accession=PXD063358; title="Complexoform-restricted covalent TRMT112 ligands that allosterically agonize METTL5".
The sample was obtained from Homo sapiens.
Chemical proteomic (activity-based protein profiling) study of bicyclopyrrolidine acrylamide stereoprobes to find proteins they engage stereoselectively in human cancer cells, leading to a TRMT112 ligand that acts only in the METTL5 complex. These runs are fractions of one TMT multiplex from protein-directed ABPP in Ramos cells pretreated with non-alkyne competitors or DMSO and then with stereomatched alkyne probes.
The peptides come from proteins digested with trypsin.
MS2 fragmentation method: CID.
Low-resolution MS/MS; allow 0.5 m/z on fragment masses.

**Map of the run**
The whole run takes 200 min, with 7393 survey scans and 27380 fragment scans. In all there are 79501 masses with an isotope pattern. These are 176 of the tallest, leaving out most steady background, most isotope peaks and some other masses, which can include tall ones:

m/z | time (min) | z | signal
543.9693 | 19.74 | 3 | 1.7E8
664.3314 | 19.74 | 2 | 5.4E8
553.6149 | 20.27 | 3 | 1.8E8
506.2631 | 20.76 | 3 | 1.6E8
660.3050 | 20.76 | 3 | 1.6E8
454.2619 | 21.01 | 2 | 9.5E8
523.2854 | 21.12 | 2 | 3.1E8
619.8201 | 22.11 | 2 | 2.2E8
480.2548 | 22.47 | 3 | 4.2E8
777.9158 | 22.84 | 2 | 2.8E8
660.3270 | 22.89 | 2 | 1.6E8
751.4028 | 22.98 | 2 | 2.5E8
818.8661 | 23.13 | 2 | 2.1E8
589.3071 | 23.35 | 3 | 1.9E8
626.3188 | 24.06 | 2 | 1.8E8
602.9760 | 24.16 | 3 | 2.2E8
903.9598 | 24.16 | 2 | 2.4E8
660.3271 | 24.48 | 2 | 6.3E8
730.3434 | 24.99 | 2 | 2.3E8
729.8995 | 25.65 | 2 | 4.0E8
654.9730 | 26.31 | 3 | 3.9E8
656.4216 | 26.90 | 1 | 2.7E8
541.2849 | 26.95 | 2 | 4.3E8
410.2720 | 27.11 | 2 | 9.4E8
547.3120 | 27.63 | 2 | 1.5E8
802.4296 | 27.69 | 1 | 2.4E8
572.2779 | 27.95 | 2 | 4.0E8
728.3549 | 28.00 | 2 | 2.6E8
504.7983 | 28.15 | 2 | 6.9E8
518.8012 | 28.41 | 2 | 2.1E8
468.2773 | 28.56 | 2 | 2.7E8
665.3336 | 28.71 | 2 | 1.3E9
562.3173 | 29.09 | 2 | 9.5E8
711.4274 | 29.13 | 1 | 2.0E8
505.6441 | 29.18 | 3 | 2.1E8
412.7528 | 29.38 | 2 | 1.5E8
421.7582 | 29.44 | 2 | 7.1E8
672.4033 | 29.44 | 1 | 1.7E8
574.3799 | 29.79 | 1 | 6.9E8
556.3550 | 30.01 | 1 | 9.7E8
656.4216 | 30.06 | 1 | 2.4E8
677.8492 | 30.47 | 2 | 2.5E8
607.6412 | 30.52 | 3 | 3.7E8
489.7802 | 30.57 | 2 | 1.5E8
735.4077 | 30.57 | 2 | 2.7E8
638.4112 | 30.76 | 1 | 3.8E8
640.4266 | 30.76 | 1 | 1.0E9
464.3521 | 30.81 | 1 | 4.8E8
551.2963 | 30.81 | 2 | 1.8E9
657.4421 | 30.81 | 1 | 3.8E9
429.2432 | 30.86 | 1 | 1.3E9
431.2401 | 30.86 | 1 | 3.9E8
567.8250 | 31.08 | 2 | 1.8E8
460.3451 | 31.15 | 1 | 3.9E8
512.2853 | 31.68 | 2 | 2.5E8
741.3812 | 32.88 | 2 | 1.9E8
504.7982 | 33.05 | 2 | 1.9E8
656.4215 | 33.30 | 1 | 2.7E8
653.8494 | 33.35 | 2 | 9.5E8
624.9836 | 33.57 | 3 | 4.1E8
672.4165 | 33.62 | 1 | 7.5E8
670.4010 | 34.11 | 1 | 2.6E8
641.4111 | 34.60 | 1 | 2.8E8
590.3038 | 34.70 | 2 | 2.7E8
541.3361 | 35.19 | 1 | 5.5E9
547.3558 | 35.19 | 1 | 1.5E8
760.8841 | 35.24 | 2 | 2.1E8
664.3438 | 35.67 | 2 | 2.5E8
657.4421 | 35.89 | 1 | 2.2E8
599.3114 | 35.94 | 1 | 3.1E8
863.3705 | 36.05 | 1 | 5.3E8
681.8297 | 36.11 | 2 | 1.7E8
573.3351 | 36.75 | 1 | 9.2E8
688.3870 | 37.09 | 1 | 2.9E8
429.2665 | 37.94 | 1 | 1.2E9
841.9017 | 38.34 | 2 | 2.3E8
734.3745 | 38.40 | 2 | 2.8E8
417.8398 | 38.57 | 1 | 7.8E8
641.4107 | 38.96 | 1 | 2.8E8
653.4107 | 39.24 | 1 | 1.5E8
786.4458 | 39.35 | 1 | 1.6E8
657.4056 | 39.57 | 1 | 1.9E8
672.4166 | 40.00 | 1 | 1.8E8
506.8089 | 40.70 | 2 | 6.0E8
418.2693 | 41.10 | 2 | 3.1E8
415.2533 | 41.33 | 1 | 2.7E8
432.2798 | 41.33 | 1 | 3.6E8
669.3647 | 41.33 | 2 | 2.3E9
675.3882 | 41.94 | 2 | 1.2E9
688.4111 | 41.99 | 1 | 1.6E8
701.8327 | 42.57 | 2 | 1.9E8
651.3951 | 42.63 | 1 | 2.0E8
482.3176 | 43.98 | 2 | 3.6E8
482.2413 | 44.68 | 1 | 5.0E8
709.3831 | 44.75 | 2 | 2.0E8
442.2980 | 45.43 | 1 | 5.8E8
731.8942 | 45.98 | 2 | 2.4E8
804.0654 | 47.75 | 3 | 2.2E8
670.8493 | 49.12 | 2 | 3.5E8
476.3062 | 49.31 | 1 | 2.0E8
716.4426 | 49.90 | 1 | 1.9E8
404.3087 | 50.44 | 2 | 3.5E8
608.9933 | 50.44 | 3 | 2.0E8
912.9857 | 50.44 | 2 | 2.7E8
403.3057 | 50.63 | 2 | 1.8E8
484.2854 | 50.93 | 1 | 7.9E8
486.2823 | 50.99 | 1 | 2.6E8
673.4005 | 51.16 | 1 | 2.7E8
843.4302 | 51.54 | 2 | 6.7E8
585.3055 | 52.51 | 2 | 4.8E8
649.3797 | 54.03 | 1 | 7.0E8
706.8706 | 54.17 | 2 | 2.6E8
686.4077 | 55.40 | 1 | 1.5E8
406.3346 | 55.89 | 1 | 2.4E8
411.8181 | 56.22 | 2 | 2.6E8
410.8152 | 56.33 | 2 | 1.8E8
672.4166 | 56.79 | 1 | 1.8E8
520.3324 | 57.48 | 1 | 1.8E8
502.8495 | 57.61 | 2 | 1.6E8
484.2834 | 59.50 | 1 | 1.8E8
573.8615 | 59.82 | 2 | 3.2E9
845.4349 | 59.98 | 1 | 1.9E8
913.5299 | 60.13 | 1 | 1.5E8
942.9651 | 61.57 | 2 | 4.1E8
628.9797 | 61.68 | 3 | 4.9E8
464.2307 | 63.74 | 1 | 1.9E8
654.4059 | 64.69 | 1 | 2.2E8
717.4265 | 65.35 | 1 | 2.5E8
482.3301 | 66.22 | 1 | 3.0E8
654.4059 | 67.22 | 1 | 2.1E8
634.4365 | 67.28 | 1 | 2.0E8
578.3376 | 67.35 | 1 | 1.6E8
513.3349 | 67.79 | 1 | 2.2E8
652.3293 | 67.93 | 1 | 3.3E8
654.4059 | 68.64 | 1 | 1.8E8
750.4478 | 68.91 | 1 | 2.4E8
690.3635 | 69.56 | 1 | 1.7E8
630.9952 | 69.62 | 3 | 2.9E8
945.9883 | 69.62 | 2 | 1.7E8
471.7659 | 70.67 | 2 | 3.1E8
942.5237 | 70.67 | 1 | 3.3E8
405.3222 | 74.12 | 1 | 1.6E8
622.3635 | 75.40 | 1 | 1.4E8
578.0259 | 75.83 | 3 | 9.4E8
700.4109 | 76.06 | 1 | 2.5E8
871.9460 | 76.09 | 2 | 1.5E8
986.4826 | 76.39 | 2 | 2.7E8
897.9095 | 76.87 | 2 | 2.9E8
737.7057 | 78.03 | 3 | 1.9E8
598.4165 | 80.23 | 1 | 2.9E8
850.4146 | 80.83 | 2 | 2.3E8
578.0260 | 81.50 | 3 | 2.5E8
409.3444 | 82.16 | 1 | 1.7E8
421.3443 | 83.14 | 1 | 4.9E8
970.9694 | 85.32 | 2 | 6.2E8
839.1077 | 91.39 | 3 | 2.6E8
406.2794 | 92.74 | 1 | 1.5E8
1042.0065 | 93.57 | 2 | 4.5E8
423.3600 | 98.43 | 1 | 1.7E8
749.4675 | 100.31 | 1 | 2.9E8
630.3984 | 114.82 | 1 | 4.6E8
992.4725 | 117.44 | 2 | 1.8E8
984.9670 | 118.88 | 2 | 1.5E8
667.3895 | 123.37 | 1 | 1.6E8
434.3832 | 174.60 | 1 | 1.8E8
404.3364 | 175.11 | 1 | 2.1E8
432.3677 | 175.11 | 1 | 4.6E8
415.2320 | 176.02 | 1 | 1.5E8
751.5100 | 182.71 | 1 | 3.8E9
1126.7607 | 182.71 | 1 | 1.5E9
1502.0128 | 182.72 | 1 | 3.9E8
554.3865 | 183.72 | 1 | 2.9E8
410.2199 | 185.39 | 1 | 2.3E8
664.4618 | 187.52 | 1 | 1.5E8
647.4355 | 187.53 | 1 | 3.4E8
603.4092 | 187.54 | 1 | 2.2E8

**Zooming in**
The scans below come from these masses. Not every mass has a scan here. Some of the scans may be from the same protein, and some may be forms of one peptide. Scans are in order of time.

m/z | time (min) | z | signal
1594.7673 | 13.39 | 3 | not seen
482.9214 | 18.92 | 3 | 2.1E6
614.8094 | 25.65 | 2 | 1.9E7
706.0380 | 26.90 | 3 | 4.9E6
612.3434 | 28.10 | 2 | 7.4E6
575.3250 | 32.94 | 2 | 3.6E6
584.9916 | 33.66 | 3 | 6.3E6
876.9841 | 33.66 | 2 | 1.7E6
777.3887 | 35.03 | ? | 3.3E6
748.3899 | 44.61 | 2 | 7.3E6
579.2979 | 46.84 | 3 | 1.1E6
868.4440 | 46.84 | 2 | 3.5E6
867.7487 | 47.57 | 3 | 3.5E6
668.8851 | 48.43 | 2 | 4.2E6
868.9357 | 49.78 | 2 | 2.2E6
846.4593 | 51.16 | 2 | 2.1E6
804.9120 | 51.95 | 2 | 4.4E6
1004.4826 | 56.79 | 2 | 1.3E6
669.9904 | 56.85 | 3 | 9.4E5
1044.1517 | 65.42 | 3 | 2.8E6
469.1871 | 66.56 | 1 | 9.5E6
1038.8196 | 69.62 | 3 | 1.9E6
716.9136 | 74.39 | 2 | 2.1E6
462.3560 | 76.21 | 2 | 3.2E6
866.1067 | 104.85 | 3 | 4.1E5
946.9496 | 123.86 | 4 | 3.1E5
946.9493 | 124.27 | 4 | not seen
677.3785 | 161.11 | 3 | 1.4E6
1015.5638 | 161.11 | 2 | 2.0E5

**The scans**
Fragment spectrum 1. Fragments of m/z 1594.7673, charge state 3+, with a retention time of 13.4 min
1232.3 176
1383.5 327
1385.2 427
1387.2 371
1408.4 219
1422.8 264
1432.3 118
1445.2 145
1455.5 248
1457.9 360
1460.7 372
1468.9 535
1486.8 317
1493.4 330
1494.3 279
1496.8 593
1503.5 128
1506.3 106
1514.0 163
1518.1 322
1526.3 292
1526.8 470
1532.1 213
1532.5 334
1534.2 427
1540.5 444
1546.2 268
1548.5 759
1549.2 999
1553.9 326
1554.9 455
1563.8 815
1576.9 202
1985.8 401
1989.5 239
Suggested sequence: not identified

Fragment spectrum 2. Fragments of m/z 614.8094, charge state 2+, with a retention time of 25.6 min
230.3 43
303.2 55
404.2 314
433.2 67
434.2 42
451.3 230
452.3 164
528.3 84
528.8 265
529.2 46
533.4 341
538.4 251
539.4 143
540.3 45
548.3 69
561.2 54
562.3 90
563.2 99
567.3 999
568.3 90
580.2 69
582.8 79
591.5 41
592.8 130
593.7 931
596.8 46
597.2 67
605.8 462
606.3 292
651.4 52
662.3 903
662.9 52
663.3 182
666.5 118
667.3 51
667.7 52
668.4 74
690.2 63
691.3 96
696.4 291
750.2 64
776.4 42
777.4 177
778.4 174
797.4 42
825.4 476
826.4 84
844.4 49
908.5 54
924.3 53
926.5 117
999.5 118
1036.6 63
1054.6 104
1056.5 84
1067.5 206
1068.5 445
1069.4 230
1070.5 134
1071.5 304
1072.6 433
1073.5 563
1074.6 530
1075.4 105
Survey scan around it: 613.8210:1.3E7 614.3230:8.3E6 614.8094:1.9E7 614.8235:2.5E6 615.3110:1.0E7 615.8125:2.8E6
Suggested sequence: (tmtpro)-FDEETQR [99%]
From: LIM domain kinase 1 (LIMK1, P53667)
Assignments:
303.2  y2 +QR
404.2  y3 +T
533.4  y4 +E
662.3  y5 +E
777.4  y6 +D
452.3  b1 +(tmtpro)-F
567.3  b2 +D
696.4  b3 +E
825.4  b4 +E
926.5  b5 +T
1054.6  b6 +Q
908.5  b5-18
1036.6  b6-18
668.4  a3
797.4  a4
605.8  precursor-18(2+)
568.3  b2 iso1
826.4  b4 iso1

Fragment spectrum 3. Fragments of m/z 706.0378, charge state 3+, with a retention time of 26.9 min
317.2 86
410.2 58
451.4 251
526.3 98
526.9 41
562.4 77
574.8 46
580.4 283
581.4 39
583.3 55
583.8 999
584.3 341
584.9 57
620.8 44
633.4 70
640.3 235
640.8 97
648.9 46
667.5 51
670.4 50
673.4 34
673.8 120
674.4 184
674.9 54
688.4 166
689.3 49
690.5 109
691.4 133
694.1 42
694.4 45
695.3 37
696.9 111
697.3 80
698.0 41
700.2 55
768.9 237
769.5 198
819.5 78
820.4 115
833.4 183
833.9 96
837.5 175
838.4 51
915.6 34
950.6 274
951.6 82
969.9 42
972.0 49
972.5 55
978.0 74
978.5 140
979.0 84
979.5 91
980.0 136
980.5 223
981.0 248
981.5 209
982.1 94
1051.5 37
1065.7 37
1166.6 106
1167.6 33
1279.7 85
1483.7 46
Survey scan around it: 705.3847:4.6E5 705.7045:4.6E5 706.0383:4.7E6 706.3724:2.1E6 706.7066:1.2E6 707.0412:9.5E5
Suggested sequence: (tmtpro)-RGDTSTEDIQEEK(tmtpro) [99%]
From: C-myc promoter-binding protein (DENND4A, Q7Z401)
Assignments:
451.4  y1 +K(tmtpro)
580.4  y2 +E
837.5  y4 +QE
950.6  y5 +I
1065.7  y6 +D
1483.7  y10
633.4  b3 +(tmtpro)-RGD
317.2  b3(2+)
1051.5  b7
526.3  b7(2+)
1166.6  b8 +D
583.8  b8(2+)
1279.7  b9 +I
640.3  b9(2+)
768.9  b11(2+) +QE
833.4  b12(2+) +E
562.4  y2-18
691.4  y3-18
820.4  y4-17
574.8  b8-18(2+)
700.2  precursor-18(3+)
581.4  y2 iso1
838.4  y4 iso1
951.6  y5 iso1
1167.6  b8 iso1

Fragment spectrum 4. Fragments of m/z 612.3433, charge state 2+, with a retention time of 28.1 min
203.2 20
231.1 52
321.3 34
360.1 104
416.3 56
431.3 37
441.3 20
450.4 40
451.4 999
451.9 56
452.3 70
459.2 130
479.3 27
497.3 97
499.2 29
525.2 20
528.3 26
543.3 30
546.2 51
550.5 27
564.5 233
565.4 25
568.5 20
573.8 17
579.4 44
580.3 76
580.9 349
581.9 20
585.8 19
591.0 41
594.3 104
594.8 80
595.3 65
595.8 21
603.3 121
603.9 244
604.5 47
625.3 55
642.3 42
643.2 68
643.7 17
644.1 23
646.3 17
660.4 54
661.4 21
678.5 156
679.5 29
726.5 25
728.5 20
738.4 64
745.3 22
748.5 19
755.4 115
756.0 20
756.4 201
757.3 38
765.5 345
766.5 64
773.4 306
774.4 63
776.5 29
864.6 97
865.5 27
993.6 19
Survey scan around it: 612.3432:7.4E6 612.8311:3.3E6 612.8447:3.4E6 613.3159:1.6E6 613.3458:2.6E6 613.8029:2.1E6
Suggested sequence: TEEVSNLK(tmtpro) [99%]
From: La-related protein 1 (LARP1, Q6PKG0)
Assignments:
451.4  y1 +K(tmtpro)
564.5  y2 +L
678.5  y3 +N
765.5  y4 +S
864.6  y5 +V
497.3  y6(2+) +E
231.1  b2 +TE
360.1  b3 +E
459.2  b4 +V
546.2  b5 +S
660.4  b6 +N
773.4  b7 +L
748.5  y4-17
441.3  b4-18
528.3  b5-18
642.3  b6-18
643.2  b6-17
755.4  b7-18
756.4  b7-17
203.2  a2
603.3  precursor-18(2+)
565.4  y2 iso1
679.5  y3 iso1
757.3  b7-17 iso1
766.5  y4 iso1
774.4  b7 iso1
865.5  y5 iso1

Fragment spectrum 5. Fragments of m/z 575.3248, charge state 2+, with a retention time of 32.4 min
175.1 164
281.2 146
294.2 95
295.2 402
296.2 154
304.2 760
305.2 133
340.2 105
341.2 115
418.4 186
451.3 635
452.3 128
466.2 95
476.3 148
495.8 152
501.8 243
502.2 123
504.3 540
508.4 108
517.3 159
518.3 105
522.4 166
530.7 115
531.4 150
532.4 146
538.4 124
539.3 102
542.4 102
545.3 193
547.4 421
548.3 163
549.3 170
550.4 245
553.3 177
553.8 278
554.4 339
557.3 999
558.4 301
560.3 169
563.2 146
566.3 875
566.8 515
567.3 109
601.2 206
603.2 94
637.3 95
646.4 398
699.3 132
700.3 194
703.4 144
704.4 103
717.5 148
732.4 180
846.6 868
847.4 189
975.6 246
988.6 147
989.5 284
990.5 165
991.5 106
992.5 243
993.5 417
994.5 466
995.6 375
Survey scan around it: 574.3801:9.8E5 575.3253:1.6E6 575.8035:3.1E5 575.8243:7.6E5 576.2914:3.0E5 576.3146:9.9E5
Suggested sequence: (tmtpro)-LVEAEER [95%]
From: Isoform 4 of Citron Rho-interacting kinase (CIT, O14578-4)
Assignments:
175.1  y1 +R
304.2  y2 +E
504.3  y4 +AE
732.4  y6 +VE
418.4  b1 +(tmtpro)-L
517.3  b2 +V
646.4  b3 +E
717.5  b4 +A
846.6  b5 +E
975.6  b6 +E
566.3  precursor-18(2+)
847.4  b5 iso1

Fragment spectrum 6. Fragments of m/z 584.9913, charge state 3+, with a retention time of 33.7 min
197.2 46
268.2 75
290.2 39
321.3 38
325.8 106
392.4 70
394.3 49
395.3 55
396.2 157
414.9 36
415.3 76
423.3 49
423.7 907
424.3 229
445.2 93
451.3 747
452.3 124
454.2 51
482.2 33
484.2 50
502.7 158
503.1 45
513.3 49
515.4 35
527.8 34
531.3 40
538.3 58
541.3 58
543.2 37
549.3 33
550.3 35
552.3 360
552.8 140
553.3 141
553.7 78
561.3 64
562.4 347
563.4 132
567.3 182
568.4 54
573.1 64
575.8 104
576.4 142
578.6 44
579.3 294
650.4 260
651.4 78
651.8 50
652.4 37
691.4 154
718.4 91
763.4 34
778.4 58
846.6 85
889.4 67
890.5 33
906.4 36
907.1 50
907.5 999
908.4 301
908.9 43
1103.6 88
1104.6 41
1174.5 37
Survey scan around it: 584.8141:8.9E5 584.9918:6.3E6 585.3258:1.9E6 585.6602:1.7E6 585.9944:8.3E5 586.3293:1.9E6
Suggested sequence: (tmtpro)-ADAESEPVAQK(tmtpro) [99%]
From: Methyl-CpG-binding domain protein 4 (MBD4, O95243)
Assignments:
451.3  y1 +K(tmtpro)
290.2  y2(2+) +Q
650.4  y3 +A
325.8  y3(2+)
846.6  y5 +PV
423.7  y5(2+)
562.4  b3 +(tmtpro)-ADA
691.4  b4 +E
778.4  b5 +S
907.5  b6 +E
454.2  b6(2+)
502.7  b7(2+) +P
1103.6  b8 +V
552.3  b8(2+)
1174.5  b9 +A
651.8  b10(2+) +Q
889.4  b6-18
445.2  b6-18(2+)
452.3  y1 iso1
563.4  b3 iso1
651.4  y3 iso1
890.5  b6-18 iso1
908.4  b6 iso1
1104.6  b8 iso1

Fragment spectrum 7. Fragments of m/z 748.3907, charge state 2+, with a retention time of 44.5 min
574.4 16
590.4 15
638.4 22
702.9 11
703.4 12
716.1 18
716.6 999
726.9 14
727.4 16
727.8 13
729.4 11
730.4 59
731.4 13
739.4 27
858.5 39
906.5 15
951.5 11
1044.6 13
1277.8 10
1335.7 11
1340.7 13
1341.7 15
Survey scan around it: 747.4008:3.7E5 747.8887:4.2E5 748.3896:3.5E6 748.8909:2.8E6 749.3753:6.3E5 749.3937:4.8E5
Suggested sequence: (tmtpro)-M(ox)ADEAILQER [90%]
From: Nuclear receptor coactivator 5 (NCOA5, Q9HCD5)
Assignments:
858.5  y7
638.4  b3 +(tmtpro)-M(ox)AD
951.5  b6 +EAI

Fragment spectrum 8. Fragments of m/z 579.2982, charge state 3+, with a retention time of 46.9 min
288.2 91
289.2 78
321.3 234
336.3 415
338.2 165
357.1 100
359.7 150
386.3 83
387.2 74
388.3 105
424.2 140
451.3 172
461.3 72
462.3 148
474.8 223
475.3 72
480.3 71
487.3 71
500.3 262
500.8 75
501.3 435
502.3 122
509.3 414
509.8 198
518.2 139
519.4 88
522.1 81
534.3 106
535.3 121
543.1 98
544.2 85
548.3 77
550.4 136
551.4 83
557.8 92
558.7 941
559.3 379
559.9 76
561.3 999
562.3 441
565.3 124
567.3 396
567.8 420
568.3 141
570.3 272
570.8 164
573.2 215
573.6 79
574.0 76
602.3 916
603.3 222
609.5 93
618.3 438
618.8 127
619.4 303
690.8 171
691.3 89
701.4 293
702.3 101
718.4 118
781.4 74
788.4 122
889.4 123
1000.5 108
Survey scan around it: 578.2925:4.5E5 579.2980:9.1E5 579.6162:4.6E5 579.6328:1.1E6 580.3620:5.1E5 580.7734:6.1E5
Suggested sequence: (tmtpro)-GQEVETSVTYYR [99%]
From: Cytochrome b5 type B (CYB5B, O43169)
Assignments:
338.2  y2 +YR
501.3  y3 +Y
602.3  y4 +T
701.4  y5 +V
788.4  y6 +S
889.4  y7 +T
559.3  y9(2+) +VE
718.4  b4
474.8  b6(2+) +ET
518.2  b7(2+) +S
567.8  b8(2+) +V
618.3  b9(2+) +T
781.4  b11(2+) +YY
1000.5  y8-18
500.8  y8-18(2+)
609.5  b9-18(2+)
690.8  b10-18(2+)
462.3  a2
509.3  b7-18(2+) or y8(2+)
573.6  precursor-18(3+)
502.3  y3 iso1
603.3  y4 iso1
702.3  y5 iso1

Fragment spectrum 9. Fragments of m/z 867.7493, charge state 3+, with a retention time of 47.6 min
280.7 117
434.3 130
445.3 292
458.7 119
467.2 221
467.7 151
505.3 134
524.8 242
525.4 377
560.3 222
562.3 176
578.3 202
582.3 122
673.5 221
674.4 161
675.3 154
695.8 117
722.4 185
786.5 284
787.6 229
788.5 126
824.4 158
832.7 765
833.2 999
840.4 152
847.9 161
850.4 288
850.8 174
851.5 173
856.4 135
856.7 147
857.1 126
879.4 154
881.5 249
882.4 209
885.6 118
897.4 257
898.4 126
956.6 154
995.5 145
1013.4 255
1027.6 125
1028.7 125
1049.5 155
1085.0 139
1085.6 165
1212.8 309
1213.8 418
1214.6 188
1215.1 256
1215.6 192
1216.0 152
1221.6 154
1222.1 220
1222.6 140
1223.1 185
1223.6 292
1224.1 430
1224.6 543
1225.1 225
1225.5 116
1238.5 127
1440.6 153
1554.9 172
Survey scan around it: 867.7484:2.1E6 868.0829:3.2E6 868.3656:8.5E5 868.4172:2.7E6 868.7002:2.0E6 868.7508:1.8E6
Suggested sequence: (tmtpro)-EAPALVAAGGAPEDDEEDDGRGR [99%]
From: Protein DENND6A (DENND6A, Q8IWF6)
Assignments:
445.3  y4
560.3  y5 +D
280.7  y5(2+)
675.3  y6 +D
467.2  y8(2+) +EE
524.8  y9(2+) +D
582.3  y10(2+) +D
1085.0  y22(2+)
434.3  b1 +(tmtpro)-E
505.3  b2 +A
673.5  b4 +PA
786.5  b5 +L
885.6  b6 +V
956.6  b7 +A
1027.6  b8 +A
1212.8  b11 +GGA
1213.8  b22(2+)

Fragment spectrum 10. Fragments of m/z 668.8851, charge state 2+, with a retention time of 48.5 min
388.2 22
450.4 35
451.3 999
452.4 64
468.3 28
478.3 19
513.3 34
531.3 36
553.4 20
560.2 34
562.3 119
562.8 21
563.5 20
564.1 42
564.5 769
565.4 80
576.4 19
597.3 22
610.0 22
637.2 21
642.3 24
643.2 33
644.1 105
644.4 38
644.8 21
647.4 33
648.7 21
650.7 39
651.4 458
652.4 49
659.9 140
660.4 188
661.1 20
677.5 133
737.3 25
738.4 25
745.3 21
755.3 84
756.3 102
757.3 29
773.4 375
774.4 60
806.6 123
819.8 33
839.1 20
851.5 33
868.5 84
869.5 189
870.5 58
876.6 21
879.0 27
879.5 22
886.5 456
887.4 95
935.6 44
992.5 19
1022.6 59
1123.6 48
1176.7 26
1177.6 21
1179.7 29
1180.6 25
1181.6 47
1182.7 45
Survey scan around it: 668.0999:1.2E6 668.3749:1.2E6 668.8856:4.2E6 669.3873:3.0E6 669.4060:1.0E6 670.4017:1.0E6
Suggested sequence: NVTSEEILK(tmtpro) [99%]
From: DNA-directed RNA polymerase I subunit RPA49 (POLR1E, Q9GZS1)
Assignments:
451.3  y1 +K(tmtpro)
564.5  y2 +L
677.5  y3 +I
806.6  y4 +E
935.6  y5 +E
468.3  y5(2+)
1022.6  y6 +S
1123.6  y7 +T
562.3  y7(2+)
531.3  b5
660.4  b6 +E
773.4  b7 +I
886.5  b8 +L
513.3  b5-18
642.3  b6-18
643.2  b6-17
755.3  b7-18
756.3  b7-17
868.5  b8-18
869.5  b8-17
659.9  precursor-18(2+)
452.4  y1 iso1
565.4  y2 iso1
757.3  b7-17 iso1
774.4  b7 iso1
870.5  b8-17 iso1
887.4  b8 iso1

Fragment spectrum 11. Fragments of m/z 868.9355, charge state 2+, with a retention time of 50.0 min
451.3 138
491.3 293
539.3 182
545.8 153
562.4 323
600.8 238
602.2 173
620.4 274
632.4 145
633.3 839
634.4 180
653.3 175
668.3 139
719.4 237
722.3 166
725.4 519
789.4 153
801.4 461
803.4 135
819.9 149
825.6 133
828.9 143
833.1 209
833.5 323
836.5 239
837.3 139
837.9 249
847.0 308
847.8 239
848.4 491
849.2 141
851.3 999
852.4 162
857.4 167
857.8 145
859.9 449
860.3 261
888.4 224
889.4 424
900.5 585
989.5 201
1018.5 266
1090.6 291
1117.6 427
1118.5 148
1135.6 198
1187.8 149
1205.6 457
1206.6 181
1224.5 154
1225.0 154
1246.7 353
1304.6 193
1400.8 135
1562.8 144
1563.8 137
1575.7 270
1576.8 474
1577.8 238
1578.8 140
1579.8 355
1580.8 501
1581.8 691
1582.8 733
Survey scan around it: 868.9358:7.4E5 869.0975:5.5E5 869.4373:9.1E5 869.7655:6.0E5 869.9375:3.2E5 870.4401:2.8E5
Suggested sequence: (tmtpro)-GQ(deam)EVETSVTYYR [95%]
From: Cytochrome b5 type B (CYB5B, O43169)
Assignments:
889.4  y7
1018.5  y8 +E
1117.6  y9 +V
1246.7  y10 +E
491.3  b2 +(tmtpro)-GQ(deam)
620.4  b3 +E
719.4  b4 +V
848.4  b5 +E
1135.6  b8 +TSV
1562.8  b11 +TYY
602.2  y4 or b3-18
859.9  precursor-18(2+)
849.2  b5 iso1
1563.8  b11 iso1

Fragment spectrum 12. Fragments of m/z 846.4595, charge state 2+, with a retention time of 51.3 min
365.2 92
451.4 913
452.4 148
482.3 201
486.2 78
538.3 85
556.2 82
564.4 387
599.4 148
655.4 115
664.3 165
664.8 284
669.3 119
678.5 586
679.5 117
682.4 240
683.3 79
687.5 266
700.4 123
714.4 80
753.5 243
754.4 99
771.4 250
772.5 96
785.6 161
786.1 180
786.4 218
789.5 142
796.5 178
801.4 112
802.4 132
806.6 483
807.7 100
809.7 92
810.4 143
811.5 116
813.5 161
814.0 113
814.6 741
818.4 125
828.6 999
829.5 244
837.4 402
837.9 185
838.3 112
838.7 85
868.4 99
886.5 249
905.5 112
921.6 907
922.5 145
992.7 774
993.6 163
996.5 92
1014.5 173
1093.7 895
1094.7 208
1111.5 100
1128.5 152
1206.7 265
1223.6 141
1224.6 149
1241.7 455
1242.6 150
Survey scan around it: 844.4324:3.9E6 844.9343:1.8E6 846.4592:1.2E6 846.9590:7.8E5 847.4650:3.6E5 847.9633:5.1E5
Suggested sequence: VGAEELTADQNLK(tmtpro) [99%]
From: Ribosomal RNA processing protein 1 homolog A (RRP1, P56182)
Assignments:
451.4  y1 +K(tmtpro)
564.4  y2 +L
678.5  y3 +N
806.6  y4 +Q
921.6  y5 +D
992.7  y6 +A
1093.7  y7 +T
1206.7  y8 +L
486.2  b5
599.4  b6 +L
700.4  b7 +T
771.4  b8 +A
886.5  b9 +D
1014.5  b10 +Q
1128.5  b11 +N
1241.7  b12 +L
682.4  b7-18
753.5  b8-18
868.4  b9-18
996.5  b10-18
1111.5  b11-17
1223.6  b12-18
1224.6  b12-17
837.4  precursor-18(2+)
452.4  y1 iso1
679.5  y3 iso1
754.4  b8-18 iso1
772.5  b8 iso1
807.7  y4 iso1
922.5  y5 iso1
993.6  y6 iso1
1094.7  y7 iso1
1242.6  b12 iso1

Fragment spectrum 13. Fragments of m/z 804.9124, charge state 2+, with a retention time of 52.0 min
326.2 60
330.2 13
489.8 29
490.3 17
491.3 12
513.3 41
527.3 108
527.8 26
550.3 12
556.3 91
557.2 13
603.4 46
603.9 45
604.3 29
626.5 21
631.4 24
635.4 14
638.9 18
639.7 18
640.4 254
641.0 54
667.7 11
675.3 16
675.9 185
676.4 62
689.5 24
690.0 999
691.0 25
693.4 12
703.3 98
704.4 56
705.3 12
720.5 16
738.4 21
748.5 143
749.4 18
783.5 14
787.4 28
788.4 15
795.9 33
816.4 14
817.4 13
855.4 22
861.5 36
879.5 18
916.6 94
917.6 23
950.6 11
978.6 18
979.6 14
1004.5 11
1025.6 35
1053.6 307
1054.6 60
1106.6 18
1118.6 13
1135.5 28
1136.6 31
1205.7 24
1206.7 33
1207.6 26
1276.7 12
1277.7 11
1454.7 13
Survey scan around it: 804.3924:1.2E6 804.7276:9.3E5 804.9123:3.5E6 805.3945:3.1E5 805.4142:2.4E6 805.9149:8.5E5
Suggested sequence: (tmtpro)-GESGLPAHPEVPD [99%]
From: LIM domain kinase 1 (LIMK1, P53667)
Assignments:
330.2  y3 +VPD
556.3  y5 +PE
861.5  y8 +PAH
748.5  b5
916.6  b7 +PA
1053.6  b8 +H
527.3  b8(2+)
640.4  b10(2+) +PE
690.0  b11(2+) +V
1025.6  a8
795.9  precursor-18(2+)
557.2  y5 iso1
749.4  b5 iso1
917.6  b7 iso1
1054.6  b8 iso1

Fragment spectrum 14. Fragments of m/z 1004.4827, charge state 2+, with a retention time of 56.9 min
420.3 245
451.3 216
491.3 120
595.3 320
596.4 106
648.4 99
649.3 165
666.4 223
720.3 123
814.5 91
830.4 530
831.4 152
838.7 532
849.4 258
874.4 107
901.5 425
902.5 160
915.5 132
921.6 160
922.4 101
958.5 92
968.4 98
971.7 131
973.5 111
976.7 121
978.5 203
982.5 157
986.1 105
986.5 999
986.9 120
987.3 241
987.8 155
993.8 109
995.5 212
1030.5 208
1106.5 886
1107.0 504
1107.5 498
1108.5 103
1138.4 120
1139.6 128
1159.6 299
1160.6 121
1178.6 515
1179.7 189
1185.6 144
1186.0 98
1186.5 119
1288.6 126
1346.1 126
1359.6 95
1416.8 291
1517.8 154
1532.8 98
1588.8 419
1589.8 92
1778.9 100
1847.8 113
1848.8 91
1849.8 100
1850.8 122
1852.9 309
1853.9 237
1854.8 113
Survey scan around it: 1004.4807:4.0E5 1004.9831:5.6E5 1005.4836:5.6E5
Suggested sequence: (tmtpro)-DATGAEEEAPWAATER [99%]
From: Malonyl-CoA-acyl carrier protein transacylase, mitochondrial (MCAT, Q8IVS2)
Assignments:
830.4  y7
901.5  y8 +A
451.3  y8(2+)
1030.5  y9 +E
1159.6  y10 +E
1288.6  y11 +E
1359.6  y12 +A
1416.8  y13 +G
1517.8  y14 +T
1588.8  y15 +A
420.3  b1 +(tmtpro)-D
491.3  b2 +A
649.3  b4 +TG
720.3  b5 +A
849.4  b6 +E
978.5  b7 +E
1178.6  b9 +EA
1532.8  b12 +PWA
995.5  precursor-18(2+)
902.5  y8 iso1
1179.7  b9 iso1
1589.8  y15 iso1

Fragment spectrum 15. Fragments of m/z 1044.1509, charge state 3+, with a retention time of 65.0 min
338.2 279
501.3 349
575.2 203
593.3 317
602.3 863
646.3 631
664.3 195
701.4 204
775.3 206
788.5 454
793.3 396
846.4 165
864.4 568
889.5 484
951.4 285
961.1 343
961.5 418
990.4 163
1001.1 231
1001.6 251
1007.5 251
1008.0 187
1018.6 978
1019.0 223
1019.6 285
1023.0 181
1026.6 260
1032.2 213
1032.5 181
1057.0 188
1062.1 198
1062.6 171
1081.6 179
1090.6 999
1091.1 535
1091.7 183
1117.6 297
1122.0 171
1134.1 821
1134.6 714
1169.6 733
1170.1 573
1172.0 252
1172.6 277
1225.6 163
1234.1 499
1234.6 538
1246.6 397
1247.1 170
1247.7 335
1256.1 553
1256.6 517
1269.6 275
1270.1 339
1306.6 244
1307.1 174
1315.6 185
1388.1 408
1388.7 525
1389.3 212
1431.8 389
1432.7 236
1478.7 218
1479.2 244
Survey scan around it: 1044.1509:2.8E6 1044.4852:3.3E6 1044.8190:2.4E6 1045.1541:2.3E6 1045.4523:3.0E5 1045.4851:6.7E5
Against scan 8, this peptide measures about 1394.56 Da heavier. Recurring here: scan 8's y2, y3, y4, y5, y6 and y7. Moved by the same mass, divided by the ion's charge: scan 8's b6(2+) to 1172.0 (b21(2+) here), b9(2+) to 1315.6 (b24(2+) here).
Suggested sequence: (ac)-SGSM(ox)ATAEASGSDGK(tmtpro)GQEVETSVTYYR [99%]
From: Cytochrome b5 type B (CYB5B, O43169)
Assignments:
338.2  y2 +YR
501.3  y3 +Y
602.3  y4 +T
701.4  y5 +V
788.5  y6 +S
889.5  y7 +T
1018.6  y8 +E
1117.6  y9 +V
1246.6  y10 +E
1431.8  y12 +GQ
961.1  y14(2+) +GK(tmtpro)
1062.1  y16(2+) +SD
1090.6  y17(2+) +G
1134.1  y18(2+) +S
1169.6  y19(2+) +A
1234.1  y20(2+) +E
1269.6  y21(2+) +A
1001.1  y26(3+)
593.3  b6
664.3  b7 +A
793.3  b8 +E
864.4  b9 +A
951.4  b10 +S
1007.5  b18(2+)
1057.0  b19(2+) +V
1172.0  b21(2+) +ET
1315.6  b24(2+) +SVT
1479.2  b26(2+) +YY
1081.6  y17-18(2+)
575.2  b6-18
646.3  b7-18
775.3  b8-18
846.4  b9-18
990.4  b11-18
1306.6  b24-18(2+)
1388.1  b25-18(2+)
1432.7  y12 iso1

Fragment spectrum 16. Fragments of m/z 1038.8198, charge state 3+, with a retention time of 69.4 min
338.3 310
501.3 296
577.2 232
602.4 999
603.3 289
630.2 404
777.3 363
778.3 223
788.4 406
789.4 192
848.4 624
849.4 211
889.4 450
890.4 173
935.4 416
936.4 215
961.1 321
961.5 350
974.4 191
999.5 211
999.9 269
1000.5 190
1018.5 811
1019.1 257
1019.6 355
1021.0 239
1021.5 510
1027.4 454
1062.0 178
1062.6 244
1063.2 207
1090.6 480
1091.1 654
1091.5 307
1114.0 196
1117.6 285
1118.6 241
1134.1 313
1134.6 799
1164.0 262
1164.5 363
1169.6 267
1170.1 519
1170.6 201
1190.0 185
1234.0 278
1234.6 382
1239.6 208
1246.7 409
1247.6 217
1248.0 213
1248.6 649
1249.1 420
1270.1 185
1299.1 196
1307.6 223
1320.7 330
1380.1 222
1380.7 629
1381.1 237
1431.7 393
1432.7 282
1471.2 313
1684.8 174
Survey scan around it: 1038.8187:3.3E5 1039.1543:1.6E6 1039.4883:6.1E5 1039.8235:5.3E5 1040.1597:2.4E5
Relative to scan 15, this peptide measures about 15.99 Da lighter. The peaks in common include that scan's y10, y12, y14(2+), y16(2+), y17(2+), y18(2+), y19(2+) and y20(2+). Shifted by that mass, divided by the ion's charge: scan 15's b6 to 577.2, b8 to 777.3, b9 to 848.4, b10 to 935.4, b18(2+) to 999.9.
Suggested sequence: (ac)-SGSMATAEASGSDGK(tmtpro)GQEVETSVTYYR [99%]
From: Cytochrome b5 type B (CYB5B, O43169)
Assignments:
338.3  y2 +YR
501.3  y3 +Y
602.4  y4 +T
788.4  y6 +SV
889.4  y7 +T
1018.5  y8 +E
1117.6  y9 +V
1246.7  y10 +E
1431.7  y12 +GQ
961.1  y14(2+) +GK(tmtpro)
1062.0  y16(2+) +SD
1090.6  y17(2+) +G
1134.1  y18(2+) +S
1169.6  y19(2+) +A
1234.0  y20(2+) +E
577.2  b6
777.3  b8 +AE
848.4  b9 +A
935.4  b10 +S
999.9  b18(2+)
1164.0  b21(2+) +VET
1307.6  b24(2+) +SVT
630.2  b7-18
974.4  b11-18
1248.0  b23-18(2+)
1380.1  b25-18(2+)
1299.1  b24-17(2+) or b24-18(2+)
603.3  y4 iso1
778.3  b8 iso1
789.4  y6 iso1
849.4  b9 iso1
890.4  y7 iso1
936.4  b10 iso1
1118.6  y9 iso1
1247.6  y10 iso1
1432.7  y12 iso1

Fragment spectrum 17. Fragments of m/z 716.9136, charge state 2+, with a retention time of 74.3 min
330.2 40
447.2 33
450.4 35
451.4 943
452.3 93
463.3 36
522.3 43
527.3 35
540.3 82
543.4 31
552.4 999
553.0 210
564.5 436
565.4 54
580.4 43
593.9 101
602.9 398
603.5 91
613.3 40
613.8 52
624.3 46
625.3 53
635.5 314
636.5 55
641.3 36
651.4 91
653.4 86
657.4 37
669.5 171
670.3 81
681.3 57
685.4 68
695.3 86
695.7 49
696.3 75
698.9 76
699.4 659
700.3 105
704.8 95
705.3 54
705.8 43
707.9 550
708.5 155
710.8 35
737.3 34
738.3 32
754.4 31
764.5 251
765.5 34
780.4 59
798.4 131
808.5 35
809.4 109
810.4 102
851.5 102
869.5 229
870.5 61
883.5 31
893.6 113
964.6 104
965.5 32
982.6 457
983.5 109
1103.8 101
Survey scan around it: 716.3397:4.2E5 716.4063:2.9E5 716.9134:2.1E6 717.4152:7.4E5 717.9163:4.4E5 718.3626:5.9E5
Suggested sequence: VETPLEEAIK(tmtpro) [99%]
From: N-alpha-acetyltransferase 15, NatA auxiliary subunit (NAA15, Q9BXJ9)
Assignments:
451.4  y1 +K(tmtpro)
564.5  y2 +I
635.5  y3 +A
764.5  y4 +E
893.6  y5 +E
1103.8  y7 +PL
552.4  y7(2+)
602.9  y8(2+) +T
330.2  b3 +VET
540.3  b5 +PL
669.5  b6 +E
798.4  b7 +E
869.5  b8 +A
982.6  b9 +I
593.9  y8-18(2+)
522.3  b5-18
651.4  b6-18
780.4  b7-18
851.5  b8-18
964.6  b9-18
707.9  precursor-18(2+)
452.3  y1 iso1
565.4  y2 iso1
636.5  y3 iso1
670.3  b6 iso1
765.5  y4 iso1
870.5  b8 iso1
965.5  b9-18 iso1
983.5  b9 iso1

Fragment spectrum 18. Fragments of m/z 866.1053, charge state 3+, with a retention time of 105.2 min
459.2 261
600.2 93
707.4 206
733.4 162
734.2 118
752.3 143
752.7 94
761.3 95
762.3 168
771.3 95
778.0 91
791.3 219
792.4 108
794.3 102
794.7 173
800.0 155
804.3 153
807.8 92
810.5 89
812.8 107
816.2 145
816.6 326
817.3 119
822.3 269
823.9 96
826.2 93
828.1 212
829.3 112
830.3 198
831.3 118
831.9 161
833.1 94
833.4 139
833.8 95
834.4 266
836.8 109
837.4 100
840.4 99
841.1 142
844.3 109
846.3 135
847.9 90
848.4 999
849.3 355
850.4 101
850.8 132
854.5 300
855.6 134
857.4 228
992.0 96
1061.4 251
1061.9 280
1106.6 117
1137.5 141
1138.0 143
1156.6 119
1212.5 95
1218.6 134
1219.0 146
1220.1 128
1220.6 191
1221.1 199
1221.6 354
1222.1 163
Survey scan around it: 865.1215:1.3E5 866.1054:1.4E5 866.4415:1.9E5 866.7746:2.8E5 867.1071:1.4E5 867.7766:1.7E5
Suggested sequence: unknown

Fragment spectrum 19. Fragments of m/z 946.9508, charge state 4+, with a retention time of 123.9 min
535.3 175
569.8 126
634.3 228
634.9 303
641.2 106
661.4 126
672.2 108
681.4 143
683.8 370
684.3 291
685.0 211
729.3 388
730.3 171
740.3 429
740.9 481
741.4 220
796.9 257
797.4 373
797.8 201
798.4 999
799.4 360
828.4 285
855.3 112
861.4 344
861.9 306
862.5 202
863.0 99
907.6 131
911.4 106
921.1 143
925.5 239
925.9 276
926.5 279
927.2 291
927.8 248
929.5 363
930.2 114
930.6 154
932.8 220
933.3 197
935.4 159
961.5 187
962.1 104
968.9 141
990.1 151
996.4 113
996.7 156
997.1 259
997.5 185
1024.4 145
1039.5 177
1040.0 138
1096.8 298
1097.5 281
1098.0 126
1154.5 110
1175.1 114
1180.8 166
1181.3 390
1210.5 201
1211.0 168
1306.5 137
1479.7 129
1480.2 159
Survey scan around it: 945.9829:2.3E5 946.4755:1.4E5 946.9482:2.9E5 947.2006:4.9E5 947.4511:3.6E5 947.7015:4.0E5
Suggested sequence: (tmtpro)-LNEHPGGEEVLLEQAGVDASESFEDVGHSSDAR [99%]
From: Cytochrome b5 type B (CYB5B, O43169)
Assignments:
535.3  y5
672.2  y6 +H
729.3  y7 +G
828.4  y8 +V
1306.5  y12
855.3  y16(2+)
932.8  y18(2+) +GV
1210.5  y23(2+)
996.7  y29(3+)
661.4  b3 +(tmtpro)-LNE
798.4  b4 +H
569.8  b8(2+)
634.3  b9(2+) +E
683.8  b10(2+) +V
1479.7  b11 +L
740.9  b11(2+)
796.9  b12(2+) +L
861.4  b13(2+) +E
1039.5  b17(2+)
1180.8  b31(3+)
935.4  b6-17
925.5  b14(2+) or y9-18
926.5  y9-17 or y26(3+)
1096.8  b18(2+) or y21(2+)
730.3  y7 iso1
799.4  b4 iso1

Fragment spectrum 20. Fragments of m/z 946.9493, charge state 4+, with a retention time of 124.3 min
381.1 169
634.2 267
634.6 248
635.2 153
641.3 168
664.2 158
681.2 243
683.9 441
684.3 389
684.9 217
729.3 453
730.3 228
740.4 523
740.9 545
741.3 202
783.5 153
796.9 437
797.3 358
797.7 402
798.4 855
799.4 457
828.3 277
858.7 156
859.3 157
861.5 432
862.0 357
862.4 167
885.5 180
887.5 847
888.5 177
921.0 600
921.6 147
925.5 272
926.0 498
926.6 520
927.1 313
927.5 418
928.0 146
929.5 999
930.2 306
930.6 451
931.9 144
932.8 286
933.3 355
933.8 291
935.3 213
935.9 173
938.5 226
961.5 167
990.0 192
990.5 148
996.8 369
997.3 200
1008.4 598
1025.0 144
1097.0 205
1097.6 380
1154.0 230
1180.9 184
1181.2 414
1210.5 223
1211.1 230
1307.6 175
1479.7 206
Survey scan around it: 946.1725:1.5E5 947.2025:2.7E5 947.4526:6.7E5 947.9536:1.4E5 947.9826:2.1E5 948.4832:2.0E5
The same precursor as scan 19 and at about the same time. The peaks in common include scan 19's b11, b12(2+), b13(2+), b31(3+), y7, y8, y23(2+) and y29(3+).
Suggested sequence: (tmtpro)-LNEHPGGEEVLLEQAGVDASESFEDVGHSSDAR [90%]
From: Cytochrome b5 type B (CYB5B, O43169)
Assignments:
729.3  y7
828.3  y8 +V
933.3  y18(2+)
1210.5  y23(2+)
996.8  y29(3+)
798.4  b4
634.2  b9(2+)
683.9  b10(2+) +V
1479.7  b11 +L
740.4  b11(2+)
796.9  b12(2+) +L
861.5  b13(2+) +E
961.5  b15(2+) +QA
1180.9  b31(3+)
925.5  y9-18 or b14(2+)
1097.0  y21(2+) or b18(2+)
730.3  y7 iso1
799.4  b4 iso1

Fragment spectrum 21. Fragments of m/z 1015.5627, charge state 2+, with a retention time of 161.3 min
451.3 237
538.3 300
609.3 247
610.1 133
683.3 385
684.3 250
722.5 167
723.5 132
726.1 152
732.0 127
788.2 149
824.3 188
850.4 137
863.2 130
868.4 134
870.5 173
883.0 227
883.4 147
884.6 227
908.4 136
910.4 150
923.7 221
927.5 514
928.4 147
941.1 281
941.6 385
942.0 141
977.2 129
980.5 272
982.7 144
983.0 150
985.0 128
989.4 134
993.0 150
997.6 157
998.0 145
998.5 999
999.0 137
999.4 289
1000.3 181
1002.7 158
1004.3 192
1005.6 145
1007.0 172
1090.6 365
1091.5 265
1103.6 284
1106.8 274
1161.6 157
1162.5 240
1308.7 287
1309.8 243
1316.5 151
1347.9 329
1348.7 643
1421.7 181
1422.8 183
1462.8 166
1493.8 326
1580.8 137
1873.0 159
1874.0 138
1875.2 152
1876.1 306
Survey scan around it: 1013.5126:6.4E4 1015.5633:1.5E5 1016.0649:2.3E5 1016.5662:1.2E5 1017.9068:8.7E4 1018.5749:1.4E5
Suggested sequence: (tmtpro)-TYNPFYAFLASK(tmtpro) [99%]
From: Nucleolar MIF4G domain-containing protein 1 (NOM1, Q5C9Z4)
Assignments:
451.3  y1 +K(tmtpro)
538.3  y2 +S
609.3  y3 +A
722.5  y4 +L
1103.6  y7 +YAF
1347.9  y9 +PF
683.3  b3 +(tmtpro)-TYN
927.5  b5 +PF
1090.6  b6 +Y
1161.6  b7 +A
1308.7  b8 +F
1421.7  b9 +L
910.4  b5-17
928.4  b5 iso1
1091.5  b6 iso1
1309.8  b8 iso1
1422.8  b9 iso1

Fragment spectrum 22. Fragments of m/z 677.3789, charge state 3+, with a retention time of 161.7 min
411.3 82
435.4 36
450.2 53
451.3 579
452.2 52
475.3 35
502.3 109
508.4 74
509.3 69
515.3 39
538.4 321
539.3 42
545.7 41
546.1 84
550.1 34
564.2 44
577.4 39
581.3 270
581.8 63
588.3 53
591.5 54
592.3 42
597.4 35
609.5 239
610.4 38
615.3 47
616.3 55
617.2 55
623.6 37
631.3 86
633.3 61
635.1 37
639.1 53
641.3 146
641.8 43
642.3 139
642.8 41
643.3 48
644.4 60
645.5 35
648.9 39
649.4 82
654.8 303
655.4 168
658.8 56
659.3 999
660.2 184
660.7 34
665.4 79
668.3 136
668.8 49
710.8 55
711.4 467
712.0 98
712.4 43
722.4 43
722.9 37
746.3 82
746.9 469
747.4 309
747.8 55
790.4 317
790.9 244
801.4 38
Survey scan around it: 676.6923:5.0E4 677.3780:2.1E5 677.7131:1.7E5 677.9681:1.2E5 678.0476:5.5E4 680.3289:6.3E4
Same neutral mass as scan 21, at another charge and at about the same time. Recurring here: scan 21's y1, y2 and y3.
Suggested sequence: (tmtpro)-TYNPFYAFLASK(tmtpro) [90%]
From: Nucleolar MIF4G domain-containing protein 1 (NOM1, Q5C9Z4)
Assignments:
451.3  y1 +K(tmtpro)
538.4  y2 +S
609.5  y3 +A
546.1  b6(2+)
581.3  b7(2+) +A
654.8  b8(2+) +F
711.4  b9(2+) +L
746.9  b10(2+) +A
790.4  b11(2+) +S
452.2  y1 iso1
539.3  y2 iso1
610.4  y3 iso1

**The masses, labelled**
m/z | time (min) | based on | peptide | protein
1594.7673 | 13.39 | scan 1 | not assigned | -
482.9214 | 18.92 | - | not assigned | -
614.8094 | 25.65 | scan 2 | (tmtpro)-FDEETQR | LIMK1
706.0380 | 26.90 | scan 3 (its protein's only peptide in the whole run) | (tmtpro)-RGDTSTEDIQEEK(tmtpro) | DENND4A (rests on one peptide)
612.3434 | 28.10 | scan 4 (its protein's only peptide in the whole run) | TEEVSNLK(tmtpro) | LARP1 (rests on one peptide)
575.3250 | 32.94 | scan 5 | (tmtpro)-LVEAEER | CIT
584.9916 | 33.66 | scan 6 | (tmtpro)-ADAESEPVAQK(tmtpro) | MBD4
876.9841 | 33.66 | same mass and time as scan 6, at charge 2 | (tmtpro)-ADAESEPVAQK(tmtpro) | MBD4
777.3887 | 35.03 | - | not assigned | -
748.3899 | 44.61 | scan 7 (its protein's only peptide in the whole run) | (tmtpro)-M(ox)ADEAILQER | NCOA5 (rests on one peptide)
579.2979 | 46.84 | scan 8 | (tmtpro)-GQEVETSVTYYR | CYB5B
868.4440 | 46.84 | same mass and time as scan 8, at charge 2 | (tmtpro)-GQEVETSVTYYR | CYB5B
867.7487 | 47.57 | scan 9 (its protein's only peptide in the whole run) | (tmtpro)-EAPALVAAGGAPEDDEEDDGRGR | DENND6A (rests on one peptide)
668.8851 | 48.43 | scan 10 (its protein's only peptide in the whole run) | NVTSEEILK(tmtpro) | POLR1E (rests on one peptide)
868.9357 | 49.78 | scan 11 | (tmtpro)-GQ(deam)EVETSVTYYR | CYB5B
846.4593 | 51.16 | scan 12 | VGAEELTADQNLK(tmtpro) | RRP1
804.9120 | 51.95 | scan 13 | (tmtpro)-GESGLPAHPEVPD | LIMK1
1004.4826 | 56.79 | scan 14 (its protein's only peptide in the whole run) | (tmtpro)-DATGAEEEAPWAATER | MCAT (rests on one peptide)
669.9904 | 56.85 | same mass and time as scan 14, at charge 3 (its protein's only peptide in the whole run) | (tmtpro)-DATGAEEEAPWAATER | MCAT (rests on one peptide)
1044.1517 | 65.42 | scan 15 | (ac)-SGSM(ox)ATAEASGSDGK(tmtpro)GQEVETSVTYYR | CYB5B
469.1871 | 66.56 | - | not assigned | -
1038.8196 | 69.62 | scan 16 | (ac)-SGSMATAEASGSDGK(tmtpro)GQEVETSVTYYR | CYB5B
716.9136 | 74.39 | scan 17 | VETPLEEAIK(tmtpro) | NAA15
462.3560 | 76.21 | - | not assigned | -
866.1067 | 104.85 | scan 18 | not assigned | -
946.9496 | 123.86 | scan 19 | (tmtpro)-LNEHPGGEEVLLEQAGVDASESFEDVGHSSDAR | CYB5B
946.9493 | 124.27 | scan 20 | (tmtpro)-LNEHPGGEEVLLEQAGVDASESFEDVGHSSDAR | CYB5B
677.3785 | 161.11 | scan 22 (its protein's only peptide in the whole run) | (tmtpro)-TYNPFYAFLASK(tmtpro) | NOM1 (rests on one peptide)
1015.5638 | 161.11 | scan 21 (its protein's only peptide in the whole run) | (tmtpro)-TYNPFYAFLASK(tmtpro) | NOM1 (rests on one peptide)

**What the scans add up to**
- Scans 2 and 13: 2 peptides of LIM domain kinase 1 (LIMK1, P53667). These scans cover residues 373-379 and 635-647 of its 647 residues.
- Scans 8, 11, 15, 16, 19 and 20: 3 peptides of Cytochrome b5 type B (CYB5B, O43169). These scans cover residues 2-28 and 56-88 of its 150 residues.